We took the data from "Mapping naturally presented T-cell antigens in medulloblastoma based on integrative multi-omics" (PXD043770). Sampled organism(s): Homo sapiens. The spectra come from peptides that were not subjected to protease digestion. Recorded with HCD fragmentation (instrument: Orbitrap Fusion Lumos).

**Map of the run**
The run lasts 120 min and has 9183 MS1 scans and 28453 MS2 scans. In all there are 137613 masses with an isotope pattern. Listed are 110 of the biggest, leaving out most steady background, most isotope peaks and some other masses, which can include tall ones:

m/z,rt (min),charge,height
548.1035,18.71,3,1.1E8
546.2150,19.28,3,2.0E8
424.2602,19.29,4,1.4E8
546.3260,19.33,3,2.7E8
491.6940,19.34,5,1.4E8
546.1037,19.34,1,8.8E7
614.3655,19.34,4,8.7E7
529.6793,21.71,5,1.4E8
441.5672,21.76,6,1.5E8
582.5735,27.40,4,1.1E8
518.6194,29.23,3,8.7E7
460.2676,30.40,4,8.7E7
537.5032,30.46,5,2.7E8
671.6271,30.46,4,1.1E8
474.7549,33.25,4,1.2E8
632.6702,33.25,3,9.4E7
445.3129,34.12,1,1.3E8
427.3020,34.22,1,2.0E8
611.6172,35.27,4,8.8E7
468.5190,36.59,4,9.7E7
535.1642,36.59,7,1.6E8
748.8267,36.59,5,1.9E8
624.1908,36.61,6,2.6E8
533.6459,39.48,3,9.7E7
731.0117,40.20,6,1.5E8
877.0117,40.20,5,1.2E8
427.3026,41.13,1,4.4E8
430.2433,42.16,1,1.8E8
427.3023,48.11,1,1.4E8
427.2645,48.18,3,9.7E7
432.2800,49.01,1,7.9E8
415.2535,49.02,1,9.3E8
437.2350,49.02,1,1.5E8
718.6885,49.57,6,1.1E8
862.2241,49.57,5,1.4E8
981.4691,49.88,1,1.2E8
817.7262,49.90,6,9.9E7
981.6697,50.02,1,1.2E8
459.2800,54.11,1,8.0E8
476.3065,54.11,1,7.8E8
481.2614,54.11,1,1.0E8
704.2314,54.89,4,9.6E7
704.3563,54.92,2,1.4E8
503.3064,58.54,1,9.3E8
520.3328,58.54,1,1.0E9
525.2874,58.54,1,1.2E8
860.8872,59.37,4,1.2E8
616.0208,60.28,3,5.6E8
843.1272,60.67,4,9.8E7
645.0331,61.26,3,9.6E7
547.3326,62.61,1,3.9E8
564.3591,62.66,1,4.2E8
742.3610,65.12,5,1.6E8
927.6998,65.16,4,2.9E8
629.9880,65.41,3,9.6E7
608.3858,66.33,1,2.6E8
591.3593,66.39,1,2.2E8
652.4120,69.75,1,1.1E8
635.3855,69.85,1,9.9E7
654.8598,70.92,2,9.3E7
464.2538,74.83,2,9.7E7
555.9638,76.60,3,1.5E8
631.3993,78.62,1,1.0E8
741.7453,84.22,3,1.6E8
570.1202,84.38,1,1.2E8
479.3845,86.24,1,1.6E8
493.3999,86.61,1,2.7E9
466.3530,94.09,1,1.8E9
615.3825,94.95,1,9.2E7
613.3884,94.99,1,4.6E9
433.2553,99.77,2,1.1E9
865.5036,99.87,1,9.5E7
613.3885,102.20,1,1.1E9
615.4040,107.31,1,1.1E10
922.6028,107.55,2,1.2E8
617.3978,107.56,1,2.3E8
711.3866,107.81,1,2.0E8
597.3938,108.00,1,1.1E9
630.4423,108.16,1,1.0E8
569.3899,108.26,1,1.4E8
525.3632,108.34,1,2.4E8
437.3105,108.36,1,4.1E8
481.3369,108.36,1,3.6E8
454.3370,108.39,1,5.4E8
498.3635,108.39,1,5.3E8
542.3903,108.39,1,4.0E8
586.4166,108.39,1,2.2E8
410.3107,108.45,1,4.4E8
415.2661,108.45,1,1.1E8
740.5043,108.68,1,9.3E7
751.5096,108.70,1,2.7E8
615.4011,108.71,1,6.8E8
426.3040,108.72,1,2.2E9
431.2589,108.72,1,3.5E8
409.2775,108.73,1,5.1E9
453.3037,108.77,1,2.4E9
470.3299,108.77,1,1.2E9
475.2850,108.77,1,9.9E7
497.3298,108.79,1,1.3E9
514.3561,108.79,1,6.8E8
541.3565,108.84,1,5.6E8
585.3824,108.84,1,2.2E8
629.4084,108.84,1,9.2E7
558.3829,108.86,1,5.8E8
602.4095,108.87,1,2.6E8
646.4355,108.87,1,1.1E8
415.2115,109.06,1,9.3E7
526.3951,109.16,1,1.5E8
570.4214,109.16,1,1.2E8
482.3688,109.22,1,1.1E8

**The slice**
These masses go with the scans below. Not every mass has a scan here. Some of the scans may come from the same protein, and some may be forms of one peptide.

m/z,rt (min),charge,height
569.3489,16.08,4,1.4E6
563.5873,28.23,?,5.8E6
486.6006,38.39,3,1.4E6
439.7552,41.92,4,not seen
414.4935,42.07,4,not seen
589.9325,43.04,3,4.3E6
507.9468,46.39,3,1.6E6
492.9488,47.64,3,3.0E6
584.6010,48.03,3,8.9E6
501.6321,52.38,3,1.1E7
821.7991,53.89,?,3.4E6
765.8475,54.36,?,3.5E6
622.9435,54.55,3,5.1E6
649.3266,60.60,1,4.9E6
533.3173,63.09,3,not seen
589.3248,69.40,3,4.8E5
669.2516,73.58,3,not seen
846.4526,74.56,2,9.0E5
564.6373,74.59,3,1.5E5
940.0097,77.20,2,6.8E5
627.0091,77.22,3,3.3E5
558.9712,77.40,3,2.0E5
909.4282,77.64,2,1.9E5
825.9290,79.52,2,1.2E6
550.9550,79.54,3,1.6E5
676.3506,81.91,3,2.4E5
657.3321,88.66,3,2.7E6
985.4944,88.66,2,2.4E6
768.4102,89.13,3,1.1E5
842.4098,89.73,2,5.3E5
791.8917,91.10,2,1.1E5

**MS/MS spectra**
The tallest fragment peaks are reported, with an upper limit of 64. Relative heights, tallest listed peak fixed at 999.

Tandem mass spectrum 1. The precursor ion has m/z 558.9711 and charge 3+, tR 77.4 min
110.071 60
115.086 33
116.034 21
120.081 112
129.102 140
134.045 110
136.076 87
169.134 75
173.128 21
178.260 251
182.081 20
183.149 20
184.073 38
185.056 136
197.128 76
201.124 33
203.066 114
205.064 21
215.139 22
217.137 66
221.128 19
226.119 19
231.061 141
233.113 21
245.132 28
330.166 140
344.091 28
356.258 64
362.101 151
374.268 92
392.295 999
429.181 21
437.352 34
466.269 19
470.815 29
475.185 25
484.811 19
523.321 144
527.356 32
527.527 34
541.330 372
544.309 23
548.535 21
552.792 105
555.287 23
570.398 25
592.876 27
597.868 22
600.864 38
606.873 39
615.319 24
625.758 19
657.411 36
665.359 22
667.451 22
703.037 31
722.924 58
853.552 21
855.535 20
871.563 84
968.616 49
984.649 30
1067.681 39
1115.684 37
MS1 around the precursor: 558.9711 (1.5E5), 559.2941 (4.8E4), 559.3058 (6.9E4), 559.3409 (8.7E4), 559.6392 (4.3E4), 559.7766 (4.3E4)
Peptide: DDMISTLKKISIPVD
Conf.: high, 90%
Fragment matches: 116.034 (y1-H2O); 134.045 (y1); 203.066 (a2); 231.061 (b2); 233.113 (y2); 330.166 (y3); 344.091 (b3-H2O); 362.101 (b3); 475.185 (b4); 600.864 (y11++); 657.411 (y12++); 722.924 (y13++)

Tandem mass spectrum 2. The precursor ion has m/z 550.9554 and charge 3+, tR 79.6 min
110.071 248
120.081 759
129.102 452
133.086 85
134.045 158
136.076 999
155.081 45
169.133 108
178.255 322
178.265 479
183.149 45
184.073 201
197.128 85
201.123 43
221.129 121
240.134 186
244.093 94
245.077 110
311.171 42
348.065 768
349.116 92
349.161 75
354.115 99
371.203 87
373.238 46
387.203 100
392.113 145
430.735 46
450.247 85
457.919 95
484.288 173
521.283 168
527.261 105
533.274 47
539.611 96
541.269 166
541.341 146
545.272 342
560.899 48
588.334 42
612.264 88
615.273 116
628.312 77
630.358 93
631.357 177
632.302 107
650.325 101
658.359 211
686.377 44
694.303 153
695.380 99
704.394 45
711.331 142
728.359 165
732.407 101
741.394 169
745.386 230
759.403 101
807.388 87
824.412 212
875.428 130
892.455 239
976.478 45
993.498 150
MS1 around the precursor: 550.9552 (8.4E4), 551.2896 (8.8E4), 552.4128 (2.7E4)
Peptide: (-17.03)-QKFSALTFLRVDQD
Conf.: very high, 99%
Fragment matches: 120.081 (immonium F); 134.045 (y1); 240.134 (b2); 244.093 (y2-H2O); 245.077 (y2-NH3); 371.203 (b7-H2O++); 387.203 (b3); 484.288 (LRVD internal); 527.261 (b5-H2O); 545.272 (b5); 588.334 (b10++); 615.273 (y5-NH3); 630.358 (a6); 632.302 (y5); 658.359 (b6); 686.377 (b12-H2O++); 695.380 (b12++); 728.359 (y6-NH3); 741.394 (b7-H2O); 745.386 (y6); 759.403 (b7); 875.428 (y7-NH3); 892.455 (y7); 976.478 (y8-NH3); 993.498 (y8)

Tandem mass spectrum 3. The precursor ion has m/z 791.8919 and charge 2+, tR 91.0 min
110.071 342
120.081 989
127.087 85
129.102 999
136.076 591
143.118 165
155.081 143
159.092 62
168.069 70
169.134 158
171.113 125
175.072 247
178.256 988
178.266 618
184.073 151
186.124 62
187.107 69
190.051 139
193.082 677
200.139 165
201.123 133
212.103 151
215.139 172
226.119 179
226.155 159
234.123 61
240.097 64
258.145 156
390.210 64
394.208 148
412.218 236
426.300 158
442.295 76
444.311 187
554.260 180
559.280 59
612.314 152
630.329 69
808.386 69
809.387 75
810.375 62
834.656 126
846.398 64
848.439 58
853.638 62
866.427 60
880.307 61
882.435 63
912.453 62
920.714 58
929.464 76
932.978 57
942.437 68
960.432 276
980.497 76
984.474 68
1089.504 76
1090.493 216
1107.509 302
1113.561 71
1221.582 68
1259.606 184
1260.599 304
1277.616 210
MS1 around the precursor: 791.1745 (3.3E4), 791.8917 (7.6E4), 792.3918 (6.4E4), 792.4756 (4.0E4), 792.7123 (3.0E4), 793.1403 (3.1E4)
Peptide: GPGSLFASENFLGISS
Conf.: very high, 99%
Fragment matches: 120.081 (immonium F); 127.087 (a2); 155.081 (b2); 175.072 (y2-H2O); 193.082 (y2); 212.103 (b3); 258.145 (GSL internal); 394.208 (b5-H2O); 412.218 (b5); 612.314 (b7-H2O); 630.329 (b7); 846.398 (b9); 866.427 (y8); 942.437 (b10-H2O); 1089.504 (b11-H2O); 1090.493 (b11-NH3); 1107.509 (b11); 1259.606 (b13-H2O); 1260.599 (b13-NH3); 1277.616 (b13)

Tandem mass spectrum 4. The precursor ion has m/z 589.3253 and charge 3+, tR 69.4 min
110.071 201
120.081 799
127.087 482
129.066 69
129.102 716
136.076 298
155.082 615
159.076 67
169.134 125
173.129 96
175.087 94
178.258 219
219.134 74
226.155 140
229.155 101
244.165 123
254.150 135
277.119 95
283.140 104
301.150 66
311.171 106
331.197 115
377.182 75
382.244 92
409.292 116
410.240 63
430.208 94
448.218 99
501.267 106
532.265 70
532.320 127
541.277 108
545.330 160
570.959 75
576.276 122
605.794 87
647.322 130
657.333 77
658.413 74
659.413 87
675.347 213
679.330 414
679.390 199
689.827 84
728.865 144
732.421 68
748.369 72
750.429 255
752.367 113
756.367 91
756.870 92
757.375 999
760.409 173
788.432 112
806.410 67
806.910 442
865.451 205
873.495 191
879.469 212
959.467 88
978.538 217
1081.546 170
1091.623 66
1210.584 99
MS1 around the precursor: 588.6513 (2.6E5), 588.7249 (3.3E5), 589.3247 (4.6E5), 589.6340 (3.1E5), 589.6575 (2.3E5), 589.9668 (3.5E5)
Peptide: AGFTAQVIILNHPGQIS
Conf.: very high, 99%
Fragment matches: 110.071 (immonium H); 120.081 (immonium F); 129.066 (b2); 219.134 (y2); 283.140 (PGQ internal); 301.150 (TAQ internal); 377.182 (b4); 430.208 (b5-H2O); 448.218 (b5); 501.267 (y5); 576.276 (b6); 657.333 (b7-H2O); 675.347 (b7); 752.367 (y7); 788.432 (b8); 865.451 (y8); 978.538 (y9); 1091.623 (y10)

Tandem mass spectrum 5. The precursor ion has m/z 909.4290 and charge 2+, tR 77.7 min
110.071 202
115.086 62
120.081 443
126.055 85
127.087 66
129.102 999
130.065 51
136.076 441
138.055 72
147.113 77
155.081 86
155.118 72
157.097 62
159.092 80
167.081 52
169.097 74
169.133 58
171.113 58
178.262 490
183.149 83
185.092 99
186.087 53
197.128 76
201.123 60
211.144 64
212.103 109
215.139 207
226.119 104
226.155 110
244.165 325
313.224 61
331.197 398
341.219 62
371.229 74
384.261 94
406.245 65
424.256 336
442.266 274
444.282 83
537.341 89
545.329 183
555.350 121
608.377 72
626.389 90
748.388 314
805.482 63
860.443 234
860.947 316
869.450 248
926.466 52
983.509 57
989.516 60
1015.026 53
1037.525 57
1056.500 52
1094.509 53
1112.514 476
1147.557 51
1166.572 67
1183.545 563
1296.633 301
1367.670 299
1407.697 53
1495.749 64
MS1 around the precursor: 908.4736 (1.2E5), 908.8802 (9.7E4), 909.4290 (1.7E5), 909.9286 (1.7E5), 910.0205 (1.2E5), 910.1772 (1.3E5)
Peptide: no peptide assigned

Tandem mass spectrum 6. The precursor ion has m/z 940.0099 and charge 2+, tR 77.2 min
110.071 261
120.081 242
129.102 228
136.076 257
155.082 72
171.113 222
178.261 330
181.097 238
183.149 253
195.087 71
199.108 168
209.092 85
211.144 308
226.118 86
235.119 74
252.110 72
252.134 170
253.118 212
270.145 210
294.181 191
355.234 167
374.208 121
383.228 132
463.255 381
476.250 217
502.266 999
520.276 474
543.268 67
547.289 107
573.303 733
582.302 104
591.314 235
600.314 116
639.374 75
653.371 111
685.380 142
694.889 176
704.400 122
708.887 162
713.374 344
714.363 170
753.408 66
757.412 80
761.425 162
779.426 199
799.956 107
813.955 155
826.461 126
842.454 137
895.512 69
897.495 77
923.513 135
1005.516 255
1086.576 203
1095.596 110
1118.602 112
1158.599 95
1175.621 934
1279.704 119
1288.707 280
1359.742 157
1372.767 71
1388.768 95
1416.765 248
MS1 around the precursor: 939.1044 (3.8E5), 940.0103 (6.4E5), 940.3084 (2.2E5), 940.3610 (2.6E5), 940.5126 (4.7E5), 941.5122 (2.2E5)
Peptide: (-17.03)-QPLPTAIGLYKNHPLYA
Conf.: very high, 99%
Fragment matches: 110.071 (immonium H); 136.076 (immonium Y); 171.113 (IG internal); 181.097 (a2); 183.149 (PL-CO internal); 199.108 (PT internal); 209.092 (b2); 211.144 (PL internal); 235.119 (HP internal); 252.110 (NH internal); 252.134 (PTA-H2O internal); 253.118 (y2); 270.145 (PTA internal); 294.181 (a3); 355.234 (AIGL internal); 374.208 (PLY internal); 383.228 (LPTA internal); 463.255 (y4); 502.266 (b5-H2O); 520.276 (b5); 543.268 (YKNH internal); 573.303 (b6-H2O); 591.314 (b6); 600.314 (y5); 704.400 (b7); 708.887 (b13++); 714.363 (y6); 757.412 (b14++); 761.425 (b8); 779.426 (y14++); 813.955 (b15++); 842.454 (y7); 1005.516 (y8); 1118.602 (y9); 1158.599 (y10-NH3); 1175.621 (y10); 1279.704 (b12); 1288.707 (y11); 1359.742 (y12); 1388.768 (a13); 1416.765 (b13)

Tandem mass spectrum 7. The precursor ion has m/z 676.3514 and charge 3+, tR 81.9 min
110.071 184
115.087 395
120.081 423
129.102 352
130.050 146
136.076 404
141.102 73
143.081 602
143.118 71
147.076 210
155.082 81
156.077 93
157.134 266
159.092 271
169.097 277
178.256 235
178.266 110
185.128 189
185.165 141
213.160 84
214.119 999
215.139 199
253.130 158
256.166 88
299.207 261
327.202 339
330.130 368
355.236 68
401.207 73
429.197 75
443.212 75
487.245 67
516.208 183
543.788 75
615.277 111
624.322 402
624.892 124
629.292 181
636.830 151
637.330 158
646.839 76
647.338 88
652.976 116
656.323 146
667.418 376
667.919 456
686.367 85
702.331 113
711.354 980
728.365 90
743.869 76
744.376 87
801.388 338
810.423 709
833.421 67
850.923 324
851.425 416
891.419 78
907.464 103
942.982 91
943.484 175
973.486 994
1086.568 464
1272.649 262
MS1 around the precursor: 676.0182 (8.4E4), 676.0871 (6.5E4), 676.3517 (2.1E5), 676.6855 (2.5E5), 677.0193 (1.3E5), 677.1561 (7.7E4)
Peptide: AAALVDDVWLYVSGGRTPH
Conf.: very high, 99%
Fragment matches: 110.071 (immonium H); 115.087 (a2); 136.076 (immonium Y); 143.081 (b2); 156.077 (y1); 157.134 (AL-CO internal); 159.092 (immonium W); 185.128 (AL internal); 185.165 (LV-CO internal); 213.160 (LV internal); 214.119 (b3); 253.130 (y2); 256.166 (AAL internal); 299.207 (a4); 327.202 (b4); 330.130 (VDD internal); 355.236 (AALV internal); 429.197 (VDDV internal); 443.212 (LVDD internal); 487.245 (y9++); 516.208 (DDVW internal); 543.788 (y10++); 624.322 (y6); 636.830 (y11++); 637.330 (y11++ 13C); 656.323 (b7); 686.367 (y12++); 711.354 (y7); 743.869 (y13++); 744.376 (y13++ 13C); 801.388 (y14++); 810.423 (y8); 850.923 (y15++); 851.425 (y15++ 13C); 907.464 (y16++); 942.982 (y17++); 943.484 (y17++ 13C); 973.486 (y9); 1086.568 (y10); 1272.649 (y11)

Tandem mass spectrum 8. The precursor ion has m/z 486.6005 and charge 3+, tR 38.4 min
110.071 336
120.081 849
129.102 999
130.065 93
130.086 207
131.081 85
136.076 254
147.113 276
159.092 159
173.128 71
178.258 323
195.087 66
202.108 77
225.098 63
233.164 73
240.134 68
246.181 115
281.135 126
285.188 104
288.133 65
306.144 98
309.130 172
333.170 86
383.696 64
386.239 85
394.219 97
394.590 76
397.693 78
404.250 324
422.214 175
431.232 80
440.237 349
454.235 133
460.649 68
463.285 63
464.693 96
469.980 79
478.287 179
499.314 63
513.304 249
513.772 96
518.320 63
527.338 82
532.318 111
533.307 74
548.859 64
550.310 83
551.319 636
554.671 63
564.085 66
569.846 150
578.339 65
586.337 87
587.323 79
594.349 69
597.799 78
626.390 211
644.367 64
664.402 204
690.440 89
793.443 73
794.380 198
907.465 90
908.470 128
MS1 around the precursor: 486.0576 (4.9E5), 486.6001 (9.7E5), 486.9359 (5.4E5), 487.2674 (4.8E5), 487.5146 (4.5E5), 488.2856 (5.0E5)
Peptide: GGGHIKDELFGTVK
Conf.: high, 90%
Fragment matches: 110.071 (immonium H); 120.081 (immonium F); 129.102 (y1-H2O); 130.086 (y1-NH3); 147.113 (y1); 195.087 (GH internal); 246.181 (y2); 281.135 (a4); 288.133 (FGT-H2O internal); 306.144 (FGT internal); 309.130 (b4); 333.170 (b7++); 386.239 (y4-H2O); 394.219 (a5); 397.693 (b8++); 404.250 (y4); 422.214 (b5); 454.235 (b9++); 533.307 (y5-H2O); 550.310 (b6); 551.319 (y5); 597.799 (b12-H2O++); 664.402 (y6); 793.443 (y7); 794.380 (b8); 907.465 (b9); 908.470 (y8)

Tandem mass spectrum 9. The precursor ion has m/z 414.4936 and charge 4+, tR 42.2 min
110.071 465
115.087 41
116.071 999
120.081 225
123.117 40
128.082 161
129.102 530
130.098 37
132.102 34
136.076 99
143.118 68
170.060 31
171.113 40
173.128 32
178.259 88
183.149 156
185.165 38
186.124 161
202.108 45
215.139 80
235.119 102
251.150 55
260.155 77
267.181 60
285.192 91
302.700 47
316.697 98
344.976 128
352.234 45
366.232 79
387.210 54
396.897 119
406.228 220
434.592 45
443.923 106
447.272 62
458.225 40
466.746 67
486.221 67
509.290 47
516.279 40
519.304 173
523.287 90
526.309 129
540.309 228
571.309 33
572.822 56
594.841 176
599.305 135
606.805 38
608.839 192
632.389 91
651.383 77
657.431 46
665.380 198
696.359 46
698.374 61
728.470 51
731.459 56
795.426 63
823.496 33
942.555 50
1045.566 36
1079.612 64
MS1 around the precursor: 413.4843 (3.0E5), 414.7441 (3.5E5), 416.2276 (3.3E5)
Peptide: GKVPHIVPNHHLPLP
Conf.: very high, 99%
Fragment matches: 110.071 (immonium H); 116.071 (y1); 186.124 (b2); 235.119 (PH internal); 251.150 (b5-H2O++); 260.155 (b5++); 267.181 (b3-H2O); 285.192 (b3); 316.697 (b6++); 366.232 (b7++); 406.228 (b11+++); 443.923 (b12+++); 447.272 (VPHI internal); 486.221 (PNHH internal); 519.304 (b5); 540.309 (b10++); 599.305 (PNHHL internal); 608.839 (b11++); 632.389 (b6); 665.380 (b12++); 696.359 (PNHHLP internal); 731.459 (b7); 942.555 (b9); 1079.612 (b10)

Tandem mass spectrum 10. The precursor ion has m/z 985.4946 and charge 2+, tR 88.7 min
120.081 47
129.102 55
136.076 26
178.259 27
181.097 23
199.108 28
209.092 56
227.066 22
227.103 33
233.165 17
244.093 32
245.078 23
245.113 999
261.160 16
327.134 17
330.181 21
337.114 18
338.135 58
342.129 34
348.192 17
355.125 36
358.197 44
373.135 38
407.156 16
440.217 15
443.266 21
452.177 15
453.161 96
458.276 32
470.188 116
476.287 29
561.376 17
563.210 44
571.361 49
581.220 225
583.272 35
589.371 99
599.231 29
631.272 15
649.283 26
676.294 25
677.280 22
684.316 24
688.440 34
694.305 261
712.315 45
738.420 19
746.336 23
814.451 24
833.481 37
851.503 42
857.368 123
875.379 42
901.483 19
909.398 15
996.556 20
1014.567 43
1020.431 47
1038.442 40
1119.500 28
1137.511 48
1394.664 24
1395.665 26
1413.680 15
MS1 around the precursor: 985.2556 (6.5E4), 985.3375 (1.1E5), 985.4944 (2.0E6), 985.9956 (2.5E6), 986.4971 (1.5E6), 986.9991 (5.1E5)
Peptide: EPEDQLYYVKFLSLPE
Conf.: very high, 99%
Fragment matches: 120.081 (immonium F); 136.076 (immonium Y); 199.108 (a2); 209.092 (b2-H2O); 227.066 (ED-H2O internal); 227.103 (b2); 233.165 (FL-CO internal); 244.093 (DQ internal); 245.078 (ED internal); 245.113 (y2); 261.160 (FL internal); 327.134 (YY internal); 330.181 (FLS-H2O internal); 338.135 (b3-H2O); 342.129 (PED internal); 348.192 (FLS internal); 355.125 (EDQ-H2O internal); 358.197 (y3); 373.135 (EDQ internal); 440.217 (LYY internal); 453.161 (b4-H2O); 470.188 (PEDQ internal); 476.287 (KFLS internal); 581.220 (b5-H2O); 583.272 (PEDQL internal); 599.231 (b5); 684.316 (a6); 694.305 (b6-H2O); 712.315 (b6); 746.336 (PEDQLY internal); 833.481 (y7); 857.368 (b7-H2O); 875.379 (b7); 1020.431 (b8-H2O); 1038.442 (b8); 1119.500 (b9-H2O); 1137.511 (b9); 1394.664 (b11-H2O); 1395.665 (b11-H2O 13C)

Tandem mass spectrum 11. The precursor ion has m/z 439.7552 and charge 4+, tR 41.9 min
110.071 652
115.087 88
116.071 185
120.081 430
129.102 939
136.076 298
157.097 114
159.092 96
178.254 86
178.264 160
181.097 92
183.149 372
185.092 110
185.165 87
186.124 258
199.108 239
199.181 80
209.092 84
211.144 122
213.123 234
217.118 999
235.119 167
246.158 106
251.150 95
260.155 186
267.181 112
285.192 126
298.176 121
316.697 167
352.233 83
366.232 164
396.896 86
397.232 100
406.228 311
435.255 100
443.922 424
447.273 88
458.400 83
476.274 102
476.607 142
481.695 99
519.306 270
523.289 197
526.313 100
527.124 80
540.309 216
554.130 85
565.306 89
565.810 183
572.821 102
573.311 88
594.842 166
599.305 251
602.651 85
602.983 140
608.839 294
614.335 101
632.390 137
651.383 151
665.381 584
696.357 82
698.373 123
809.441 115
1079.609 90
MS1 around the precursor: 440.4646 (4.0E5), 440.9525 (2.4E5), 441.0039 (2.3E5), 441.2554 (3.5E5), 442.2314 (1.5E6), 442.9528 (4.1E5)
Relative to scan 9, this peptide measures about 101.05 Da heavier. Recurring here: that scan's b6++, b7++, b10, b10++, b11++, b11+++, b12++ and b12+++. Moved by the same mass: scan 9's y1 to 217.118 (y2 here).
Peptide: GKVPHIVPNHHLPLPT
Conf.: very high, 98%
Fragment matches: 110.071 (immonium H); 183.149 (LP-CO internal); 186.124 (b2); 199.108 (y2-H2O); 211.144 (LP internal); 217.118 (y2); 235.119 (PH internal); 251.150 (b5-H2O++); 260.155 (b5++); 267.181 (b3-H2O); 285.192 (b3); 316.697 (b6++); 366.232 (b7++); 406.228 (b11+++); 435.255 (prec-H2O++++); 443.922 (b12+++); 447.273 (VPHI internal); 476.274 (b13+++); 476.607 (b13+++ 13C); 519.306 (b5); 540.309 (b10++); 599.305 (PNHHL internal); 608.839 (b11++); 632.390 (b6); 665.381 (b12++); 696.357 (PNHHLP internal); 1079.609 (b10)

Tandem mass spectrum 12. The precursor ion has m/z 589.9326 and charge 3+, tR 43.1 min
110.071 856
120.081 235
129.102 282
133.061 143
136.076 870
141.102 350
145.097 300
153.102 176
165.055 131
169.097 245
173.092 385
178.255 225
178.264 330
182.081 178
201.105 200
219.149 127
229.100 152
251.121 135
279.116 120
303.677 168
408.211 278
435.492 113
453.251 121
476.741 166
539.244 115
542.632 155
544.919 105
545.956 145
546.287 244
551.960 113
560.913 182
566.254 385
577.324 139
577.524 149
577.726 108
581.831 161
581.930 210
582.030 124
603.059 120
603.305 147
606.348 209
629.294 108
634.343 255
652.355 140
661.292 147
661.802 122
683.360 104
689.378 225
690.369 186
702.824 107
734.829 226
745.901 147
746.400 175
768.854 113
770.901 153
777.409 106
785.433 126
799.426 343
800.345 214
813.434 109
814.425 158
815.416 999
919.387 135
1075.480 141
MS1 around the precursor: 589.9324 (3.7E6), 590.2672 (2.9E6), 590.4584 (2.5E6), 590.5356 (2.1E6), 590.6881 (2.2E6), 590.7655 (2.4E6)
Peptide: APMFVM(+15.99)GVNHEKYDN
Conf.: very high, 98%
Fragment matches: 110.071 (immonium H); 120.081 (immonium F); 133.061 (y1); 136.076 (immonium Y); 141.102 (a2); 169.097 (b2); 539.244 (y4); 566.254 (y14+++); 629.294 (y11-CH4SO++); 661.292 (y11++); 702.824 (y12-CH4SO++); 734.829 (y12++); 800.345 (y13++); 919.387 (y7); 1075.480 (y9)

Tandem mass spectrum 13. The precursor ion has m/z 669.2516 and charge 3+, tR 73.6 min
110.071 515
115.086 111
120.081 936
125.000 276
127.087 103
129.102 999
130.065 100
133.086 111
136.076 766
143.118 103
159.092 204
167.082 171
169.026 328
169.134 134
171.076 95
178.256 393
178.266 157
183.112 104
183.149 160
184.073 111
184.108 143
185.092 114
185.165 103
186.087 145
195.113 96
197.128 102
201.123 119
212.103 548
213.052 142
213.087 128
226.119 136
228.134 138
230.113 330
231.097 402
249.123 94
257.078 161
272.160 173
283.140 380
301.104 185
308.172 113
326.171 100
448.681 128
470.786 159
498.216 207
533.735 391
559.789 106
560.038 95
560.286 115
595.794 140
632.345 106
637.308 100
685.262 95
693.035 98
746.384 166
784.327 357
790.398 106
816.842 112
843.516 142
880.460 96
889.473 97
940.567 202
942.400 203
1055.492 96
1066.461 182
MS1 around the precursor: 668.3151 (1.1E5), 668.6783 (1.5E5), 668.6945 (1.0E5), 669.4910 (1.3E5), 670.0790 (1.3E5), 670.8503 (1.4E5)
Peptide: unknown

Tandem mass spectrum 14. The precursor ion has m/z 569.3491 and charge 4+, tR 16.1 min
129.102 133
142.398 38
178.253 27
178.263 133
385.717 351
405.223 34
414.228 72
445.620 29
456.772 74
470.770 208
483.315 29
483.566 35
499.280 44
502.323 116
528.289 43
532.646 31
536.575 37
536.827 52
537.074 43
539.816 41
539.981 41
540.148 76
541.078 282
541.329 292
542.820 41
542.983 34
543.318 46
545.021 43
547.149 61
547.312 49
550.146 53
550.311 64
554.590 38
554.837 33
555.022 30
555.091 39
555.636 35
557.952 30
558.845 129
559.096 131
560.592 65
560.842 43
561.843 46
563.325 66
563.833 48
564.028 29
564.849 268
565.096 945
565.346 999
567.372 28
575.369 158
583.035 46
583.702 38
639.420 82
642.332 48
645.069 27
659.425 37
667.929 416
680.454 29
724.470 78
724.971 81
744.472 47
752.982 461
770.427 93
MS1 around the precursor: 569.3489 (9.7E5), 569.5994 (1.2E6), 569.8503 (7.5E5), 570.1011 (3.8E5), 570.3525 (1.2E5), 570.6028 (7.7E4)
Peptide: no reliable match

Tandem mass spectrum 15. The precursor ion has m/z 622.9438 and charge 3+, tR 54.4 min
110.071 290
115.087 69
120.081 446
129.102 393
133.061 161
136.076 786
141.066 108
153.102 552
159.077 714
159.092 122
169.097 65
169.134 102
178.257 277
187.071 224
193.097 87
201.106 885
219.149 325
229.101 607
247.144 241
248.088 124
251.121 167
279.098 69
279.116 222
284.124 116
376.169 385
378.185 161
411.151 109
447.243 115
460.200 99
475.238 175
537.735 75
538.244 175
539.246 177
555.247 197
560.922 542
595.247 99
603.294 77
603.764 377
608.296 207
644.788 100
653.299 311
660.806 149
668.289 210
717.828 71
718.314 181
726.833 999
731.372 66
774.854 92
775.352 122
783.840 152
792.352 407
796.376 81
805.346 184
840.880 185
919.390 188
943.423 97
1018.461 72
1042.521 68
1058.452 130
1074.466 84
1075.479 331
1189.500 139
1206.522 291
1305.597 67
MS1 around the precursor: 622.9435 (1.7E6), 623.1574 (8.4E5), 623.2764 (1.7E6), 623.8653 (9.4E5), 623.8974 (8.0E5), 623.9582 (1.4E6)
Relative to scan 12, the neutral mass is about 99.03 Da heavier. Recurring here: that scan's y1, y4, y7 and y9.
Peptide: DAPMFVMGVNHEKYDN
Conf.: very high, 99%
Fragment matches: 110.071 (immonium H); 120.081 (immonium F); 133.061 (y1); 136.076 (immonium Y); 159.077 (a2); 169.097 (AP internal); 187.071 (b2); 201.106 (PM-CO internal); 219.149 (FV-CO internal); 229.101 (PM internal); 247.144 (FV internal); 248.088 (y2); 251.121 (MF-CO internal); 279.098 (YD internal); 279.116 (MF internal); 284.124 (b3); 376.169 (PMF internal); 378.185 (MFV internal); 411.151 (y3); 460.200 (y7++); 475.238 (PMFV internal); 538.244 (y9++); 539.246 (y4); 560.922 (y14+++); 595.247 (y10-NH3++); 603.764 (y10++); 644.788 (y11-NH3++); 653.299 (y11++); 668.289 (y5); 717.828 (y12-H2O++); 718.314 (y12-NH3++); 726.833 (y12++); 783.840 (y13-NH3++); 805.346 (y6); 840.880 (y14++); 919.390 (y7); 1018.461 (y8); 1058.452 (y9-NH3); 1075.479 (y9); 1189.500 (y10-NH3); 1206.522 (y10); 1305.597 (y11)

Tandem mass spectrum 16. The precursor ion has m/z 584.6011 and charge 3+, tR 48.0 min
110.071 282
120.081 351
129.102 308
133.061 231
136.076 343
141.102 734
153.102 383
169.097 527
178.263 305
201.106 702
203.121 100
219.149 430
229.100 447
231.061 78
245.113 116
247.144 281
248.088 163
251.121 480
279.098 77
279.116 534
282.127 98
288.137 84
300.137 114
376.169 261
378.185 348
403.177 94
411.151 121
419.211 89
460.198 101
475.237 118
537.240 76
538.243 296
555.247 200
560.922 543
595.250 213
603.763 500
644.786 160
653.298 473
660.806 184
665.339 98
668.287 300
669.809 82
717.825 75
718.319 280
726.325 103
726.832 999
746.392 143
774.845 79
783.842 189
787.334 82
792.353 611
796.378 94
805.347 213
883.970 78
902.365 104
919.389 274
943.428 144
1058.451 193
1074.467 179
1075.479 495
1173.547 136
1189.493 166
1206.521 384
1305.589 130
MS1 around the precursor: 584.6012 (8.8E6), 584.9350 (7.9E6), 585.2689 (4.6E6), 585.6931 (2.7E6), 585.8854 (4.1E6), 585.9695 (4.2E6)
Against scan 12, the neutral mass is about 15.99 Da lighter. Recurring here: scan 12's b2, y1, y7 and y9. Shifted by that mass, divided by the ion's charge: that scan's y11++ to 653.298, y12++ to 726.832, y13++ to 792.353, y14+++ to 560.922.
Peptide: APMFVMGVNHEKYDN
Conf.: very high, 99%
Fragment matches: 110.071 (immonium H); 120.081 (immonium F); 133.061 (y1); 136.076 (immonium Y); 141.102 (a2); 169.097 (b2); 201.106 (PM-CO internal); 219.149 (FV-CO internal); 229.100 (PM internal); 231.061 (y2-NH3); 247.144 (FV internal); 248.088 (y2); 251.121 (MF-CO internal); 279.098 (YD internal); 279.116 (MF internal); 282.127 (b3-H2O); 288.137 (VMG internal); 300.137 (b3); 376.169 (PMF internal); 378.185 (MFV internal); 403.177 (y6++); 411.151 (y3); 460.198 (y7++); 475.237 (PMFV internal); 538.243 (y9++); 560.922 (y14+++); 595.250 (y10-NH3++); 603.763 (y10++); 644.786 (y11-NH3++); 653.298 (y11++); 668.287 (y5); 717.825 (y12-H2O++); 718.319 (y12-NH3++); 726.832 (y12++); 783.842 (y13-NH3++); 787.334 (y6-H2O); 792.353 (y13++); 805.347 (y6); 902.365 (y7-NH3); 919.389 (y7); 1058.451 (y9-NH3); 1075.479 (y9); 1189.493 (y10-NH3); 1206.521 (y10); 1305.589 (y11)

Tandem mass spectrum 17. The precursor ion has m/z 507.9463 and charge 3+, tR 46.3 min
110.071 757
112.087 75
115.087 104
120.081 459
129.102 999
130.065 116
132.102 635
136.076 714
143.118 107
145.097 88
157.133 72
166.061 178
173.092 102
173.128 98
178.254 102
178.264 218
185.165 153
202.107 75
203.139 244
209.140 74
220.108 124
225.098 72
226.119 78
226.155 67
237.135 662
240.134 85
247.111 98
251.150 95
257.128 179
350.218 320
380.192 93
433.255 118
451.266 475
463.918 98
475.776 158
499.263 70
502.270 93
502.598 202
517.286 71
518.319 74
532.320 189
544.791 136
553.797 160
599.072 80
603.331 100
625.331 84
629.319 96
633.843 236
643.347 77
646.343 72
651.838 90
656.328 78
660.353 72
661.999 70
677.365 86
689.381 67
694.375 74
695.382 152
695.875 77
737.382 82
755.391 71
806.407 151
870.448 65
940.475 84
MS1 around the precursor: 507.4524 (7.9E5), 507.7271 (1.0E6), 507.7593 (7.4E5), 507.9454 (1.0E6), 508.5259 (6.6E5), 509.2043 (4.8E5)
Peptide: VHLTPEEKTAVNAL
Conf.: very high, 99%
Fragment matches: 110.071 (immonium H); 132.102 (y1); 203.139 (y2); 209.140 (a2); 237.135 (b2); 350.218 (b3); 433.255 (b4-H2O); 451.266 (b4); 502.270 (prec-NH3+++); 544.791 (b10-H2O++); 553.797 (b10++); 603.331 (b11++); 651.838 (b12-NH3++); 656.328 (PEEKTA internal); 660.353 (b12++); 677.365 (b6); 695.875 (b13++); 806.407 (b7)

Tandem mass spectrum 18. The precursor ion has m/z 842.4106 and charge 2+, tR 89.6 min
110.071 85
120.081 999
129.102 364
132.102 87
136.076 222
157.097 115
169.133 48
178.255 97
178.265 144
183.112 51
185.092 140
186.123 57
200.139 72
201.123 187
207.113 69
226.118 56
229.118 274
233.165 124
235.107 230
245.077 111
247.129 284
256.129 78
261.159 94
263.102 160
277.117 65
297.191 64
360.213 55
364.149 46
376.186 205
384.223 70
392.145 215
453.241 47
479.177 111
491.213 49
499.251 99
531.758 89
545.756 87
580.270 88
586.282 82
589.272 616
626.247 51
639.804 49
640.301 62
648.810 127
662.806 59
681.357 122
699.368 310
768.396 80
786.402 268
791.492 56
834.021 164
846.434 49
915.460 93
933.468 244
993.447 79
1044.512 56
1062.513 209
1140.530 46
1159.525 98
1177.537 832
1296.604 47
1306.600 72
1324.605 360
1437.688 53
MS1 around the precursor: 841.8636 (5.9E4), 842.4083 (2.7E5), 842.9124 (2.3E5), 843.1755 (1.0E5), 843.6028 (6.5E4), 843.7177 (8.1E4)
Peptide: SPAKDSLSFEDFLDL
Conf.: very high, 99%
Fragment matches: 120.081 (immonium F); 132.102 (y1); 157.097 (a2); 183.112 (SL-H2O internal); 185.092 (b2); 200.139 (AK internal); 201.123 (SL internal); 207.113 (SF-CO internal); 229.118 (y2-H2O); 233.165 (FL-CO internal); 235.107 (SF internal); 245.077 (ED internal); 247.129 (y2); 256.129 (b3); 261.159 (FL internal); 263.102 (DF internal); 277.117 (FE internal); 297.191 (PAK internal); 360.213 (y3); 364.149 (SFE internal); 376.186 (DFL internal); 384.223 (b4); 392.145 (FED internal); 479.177 (SFED internal); 491.213 (DFLD internal); 499.251 (b5); 531.758 (b10++); 580.270 (b11-H2O++); 586.282 (b6); 589.272 (b11++); 662.806 (b12++); 681.357 (b7-H2O); 699.368 (b7); 768.396 (b8-H2O); 786.402 (b8); 915.460 (b9-H2O); 933.468 (b9); 1062.513 (b10); 1159.525 (b11-H2O); 1177.537 (b11); 1296.604 (a12); 1306.600 (b12-H2O); 1324.605 (b12); 1437.688 (b13)

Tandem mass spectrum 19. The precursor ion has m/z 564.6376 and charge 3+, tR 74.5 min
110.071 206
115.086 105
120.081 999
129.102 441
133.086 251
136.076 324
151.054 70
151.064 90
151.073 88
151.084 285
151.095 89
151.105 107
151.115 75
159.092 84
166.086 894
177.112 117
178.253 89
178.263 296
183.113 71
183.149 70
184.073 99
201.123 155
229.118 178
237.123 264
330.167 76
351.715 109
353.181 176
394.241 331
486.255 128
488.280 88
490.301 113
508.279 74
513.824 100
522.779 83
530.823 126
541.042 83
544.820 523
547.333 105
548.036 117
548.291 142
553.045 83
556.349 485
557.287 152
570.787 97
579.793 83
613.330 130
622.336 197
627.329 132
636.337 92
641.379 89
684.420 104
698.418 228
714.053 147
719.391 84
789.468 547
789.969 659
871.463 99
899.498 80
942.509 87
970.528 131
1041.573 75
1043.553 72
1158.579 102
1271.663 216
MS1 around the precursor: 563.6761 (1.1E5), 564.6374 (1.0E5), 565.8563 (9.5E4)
Peptide: LDTGVVQSDRSLIAAF
Conf.: high, 90%
Fragment matches: 120.081 (immonium F); 166.086 (y1); 201.123 (a2); 229.118 (b2); 237.123 (y2); 330.167 (b3); 486.255 (b5); 570.787 (b11-H2O++); 579.793 (b11++); 627.329 (b12-H2O++); 636.337 (b12++); 719.391 (b14-H2O++); 1158.579 (b11); 1271.663 (b12)

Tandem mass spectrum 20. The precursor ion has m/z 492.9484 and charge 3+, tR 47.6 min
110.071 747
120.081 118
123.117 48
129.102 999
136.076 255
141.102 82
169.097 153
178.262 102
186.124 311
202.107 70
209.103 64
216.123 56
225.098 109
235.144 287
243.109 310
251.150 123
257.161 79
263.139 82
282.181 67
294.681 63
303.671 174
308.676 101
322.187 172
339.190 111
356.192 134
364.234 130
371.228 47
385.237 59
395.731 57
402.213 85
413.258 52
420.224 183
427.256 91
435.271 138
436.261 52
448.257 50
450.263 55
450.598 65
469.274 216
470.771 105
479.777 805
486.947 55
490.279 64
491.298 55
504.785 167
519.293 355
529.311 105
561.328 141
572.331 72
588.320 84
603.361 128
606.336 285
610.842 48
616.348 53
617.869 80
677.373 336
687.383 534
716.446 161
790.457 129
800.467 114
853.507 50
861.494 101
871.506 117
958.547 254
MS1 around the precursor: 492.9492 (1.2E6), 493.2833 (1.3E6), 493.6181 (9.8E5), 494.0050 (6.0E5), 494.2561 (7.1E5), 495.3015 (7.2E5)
Peptide: AGKYVPAIAHLIHS
Conf.: very high, 99%
Fragment matches: 110.071 (immonium H); 120.081 (b3-H2O++); 136.076 (immonium Y); 141.102 (PA-CO internal); 169.097 (PA internal); 186.124 (GK internal); 209.103 (AH internal); 225.098 (y2-H2O); 235.144 (y4++); 243.109 (y2); 251.150 (HL internal); 257.161 (b3); 263.139 (YV internal); 282.181 (PAI internal); 303.671 (y5++); 308.676 (b6++); 322.187 (IAH internal); 339.190 (y6++); 356.192 (y3); 364.234 (HLI internal); 395.731 (y7++); 402.213 (b4-H2O); 420.224 (b4); 435.271 (IAHL internal); 448.257 (GKYV internal); 450.263 (y12+++); 450.598 (y12+++ 13C); 469.274 (y4); 470.771 (y9-H2O++); 479.777 (y9++); 486.947 (prec-H2O+++); 490.279 (PAIAH internal); 491.298 (a5); 504.785 (b10++); 519.293 (b5); 529.311 (y10++); 561.328 (b11++); 588.320 (y5-H2O); 603.361 (PAIAHL internal); 606.336 (y5); 610.842 (y11++); 616.348 (b6); 617.869 (b12++); 677.373 (y6); 687.383 (b7); 790.457 (y7); 800.467 (b8); 861.494 (y8); 871.506 (b9); 958.547 (y9)

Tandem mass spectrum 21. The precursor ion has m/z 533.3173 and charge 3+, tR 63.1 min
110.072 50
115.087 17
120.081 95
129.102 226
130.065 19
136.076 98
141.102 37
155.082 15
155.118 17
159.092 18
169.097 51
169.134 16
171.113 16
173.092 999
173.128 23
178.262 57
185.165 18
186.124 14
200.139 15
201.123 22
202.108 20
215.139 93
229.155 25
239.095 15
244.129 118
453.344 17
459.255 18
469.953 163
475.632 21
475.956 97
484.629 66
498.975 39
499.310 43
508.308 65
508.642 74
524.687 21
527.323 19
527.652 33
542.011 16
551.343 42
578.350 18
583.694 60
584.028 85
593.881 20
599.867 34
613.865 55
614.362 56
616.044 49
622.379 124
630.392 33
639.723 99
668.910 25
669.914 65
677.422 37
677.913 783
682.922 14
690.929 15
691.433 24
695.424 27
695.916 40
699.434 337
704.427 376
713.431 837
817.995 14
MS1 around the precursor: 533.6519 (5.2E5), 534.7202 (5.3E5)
Peptide: (+42.01)-SSLIRRVISTAKAPG
Conf.: high, 90%
Fragment matches: 141.102 (AP-CO internal); 155.082 (y2-H2O); 169.097 (AP internal); 173.092 (y2); 173.128 (SL-CO internal); 200.139 (AK internal); 201.123 (SL internal); 244.129 (y3); 578.350 (b10++); 613.865 (b11++); 614.362 (b11++ 13C); 668.910 (b12-H2O++); 677.913 (b12++); 682.922 (y13-NH3++); 691.433 (y13++); 704.427 (b13-H2O++); 713.431 (b13++)

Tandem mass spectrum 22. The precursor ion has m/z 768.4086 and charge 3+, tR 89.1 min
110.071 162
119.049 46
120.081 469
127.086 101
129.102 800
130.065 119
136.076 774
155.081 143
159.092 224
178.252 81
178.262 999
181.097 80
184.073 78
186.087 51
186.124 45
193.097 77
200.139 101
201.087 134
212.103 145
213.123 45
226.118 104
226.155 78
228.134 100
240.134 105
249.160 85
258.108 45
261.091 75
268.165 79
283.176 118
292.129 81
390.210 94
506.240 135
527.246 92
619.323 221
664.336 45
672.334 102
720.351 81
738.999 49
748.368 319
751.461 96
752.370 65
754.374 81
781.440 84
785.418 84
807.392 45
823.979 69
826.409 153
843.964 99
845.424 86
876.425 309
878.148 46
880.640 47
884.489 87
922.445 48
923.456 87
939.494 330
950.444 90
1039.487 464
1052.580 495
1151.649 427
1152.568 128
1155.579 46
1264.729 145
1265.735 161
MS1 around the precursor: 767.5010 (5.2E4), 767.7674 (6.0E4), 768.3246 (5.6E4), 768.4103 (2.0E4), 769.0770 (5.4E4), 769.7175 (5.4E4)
Peptide: GPLPPGPPPEIVIYQELRMEA
Conf.: very high, 99%
Fragment matches: 127.086 (a2); 136.076 (immonium Y); 155.081 (b2); 201.087 (y2-H2O); 258.108 (QE internal); 261.091 (ME internal); 268.165 (b3); 292.129 (YQ internal); 506.240 (y4); 619.323 (y5); 748.368 (y6); 876.425 (y7); 939.494 (b10); 1039.487 (y8); 1052.580 (b11); 1151.649 (b12); 1152.568 (y9); 1264.729 (b13); 1265.735 (b13 13C)

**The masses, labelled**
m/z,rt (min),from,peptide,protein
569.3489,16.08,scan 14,unknown,-
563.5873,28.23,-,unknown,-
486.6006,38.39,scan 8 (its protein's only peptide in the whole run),GGGHIKDELFGTVK,TWF2 (rests on one peptide)
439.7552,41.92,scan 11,GKVPHIVPNHHLPLPT,CPXM1
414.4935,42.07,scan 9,GKVPHIVPNHHLPLP,CPXM1
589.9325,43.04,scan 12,APMFVM(+15.99)GVNHEKYDN,GAPDH
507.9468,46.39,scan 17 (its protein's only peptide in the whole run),VHLTPEEKTAVNAL,HBD (or a close relative) (rests on one peptide)
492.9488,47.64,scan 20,AGKYVPAIAHLIHS,CPVL
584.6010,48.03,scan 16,APMFVMGVNHEKYDN,GAPDH
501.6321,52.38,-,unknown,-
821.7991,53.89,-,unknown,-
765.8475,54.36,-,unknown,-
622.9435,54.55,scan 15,DAPMFVMGVNHEKYDN,GAPDH
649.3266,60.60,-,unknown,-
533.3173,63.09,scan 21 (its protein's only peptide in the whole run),(+42.01)-SSLIRRVISTAKAPG,RIDA (rests on one peptide)
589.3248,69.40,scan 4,AGFTAQVIILNHPGQIS,EEF1A1 (or a close relative)
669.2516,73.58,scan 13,unknown,-
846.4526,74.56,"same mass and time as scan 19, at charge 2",LDTGVVQSDRSLIAAF,MEGF8
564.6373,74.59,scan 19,LDTGVVQSDRSLIAAF,MEGF8
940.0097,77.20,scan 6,(-17.03)-QPLPTAIGLYKNHPLYA,XPC
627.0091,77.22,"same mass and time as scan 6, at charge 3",(-17.03)-QPLPTAIGLYKNHPLYA,XPC
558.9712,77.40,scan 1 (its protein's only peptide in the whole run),DDMISTLKKISIPVD,CCT3 (rests on one peptide)
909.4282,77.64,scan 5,unknown,-
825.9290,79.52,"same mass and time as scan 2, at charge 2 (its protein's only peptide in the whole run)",(-17.03)-QKFSALTFLRVDQD,SMOC2 (rests on one peptide)
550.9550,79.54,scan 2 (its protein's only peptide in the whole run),(-17.03)-QKFSALTFLRVDQD,SMOC2 (rests on one peptide)
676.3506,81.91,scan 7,AAALVDDVWLYVSGGRTPH,MEGF8
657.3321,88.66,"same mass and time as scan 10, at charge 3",EPEDQLYYVKFLSLPE,CPVL
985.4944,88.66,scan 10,EPEDQLYYVKFLSLPE,CPVL
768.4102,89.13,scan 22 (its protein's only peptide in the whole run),GPLPPGPPPEIVIYQELRMEA,PTGR1 (rests on one peptide)
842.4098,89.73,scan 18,SPAKDSLSFEDFLDL,CIB1
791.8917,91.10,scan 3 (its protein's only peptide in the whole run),GPGSLFASENFLGISS,ZC3H7A (rests on one peptide)

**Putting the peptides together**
- Scans 7 and 19: 2 peptides of Multiple epidermal growth factor-like domains protein 8 (MEGF8, Q7Z7M0). These scans cover residues 338-356 and 1351-1366 of its 2845 residues.
- Scans 9 and 11: 2 peptides of Probable carboxypeptidase X1 (CPXM1, Q96SM3). These scans cover residues 451-466 of its 734 residues.
- Scans 10 and 20: 2 peptides of Probable serine carboxypeptidase CPVL (CPVL, Q9H3G5). These scans cover residues 206-219 and 322-337 of its 476 residues.
- Scans 12, 15 and 16: 2 peptides of Glyceraldehyde-3-phosphate dehydrogenase (GAPDH, P04406). These scans cover residues 127-142 of its 335 residues.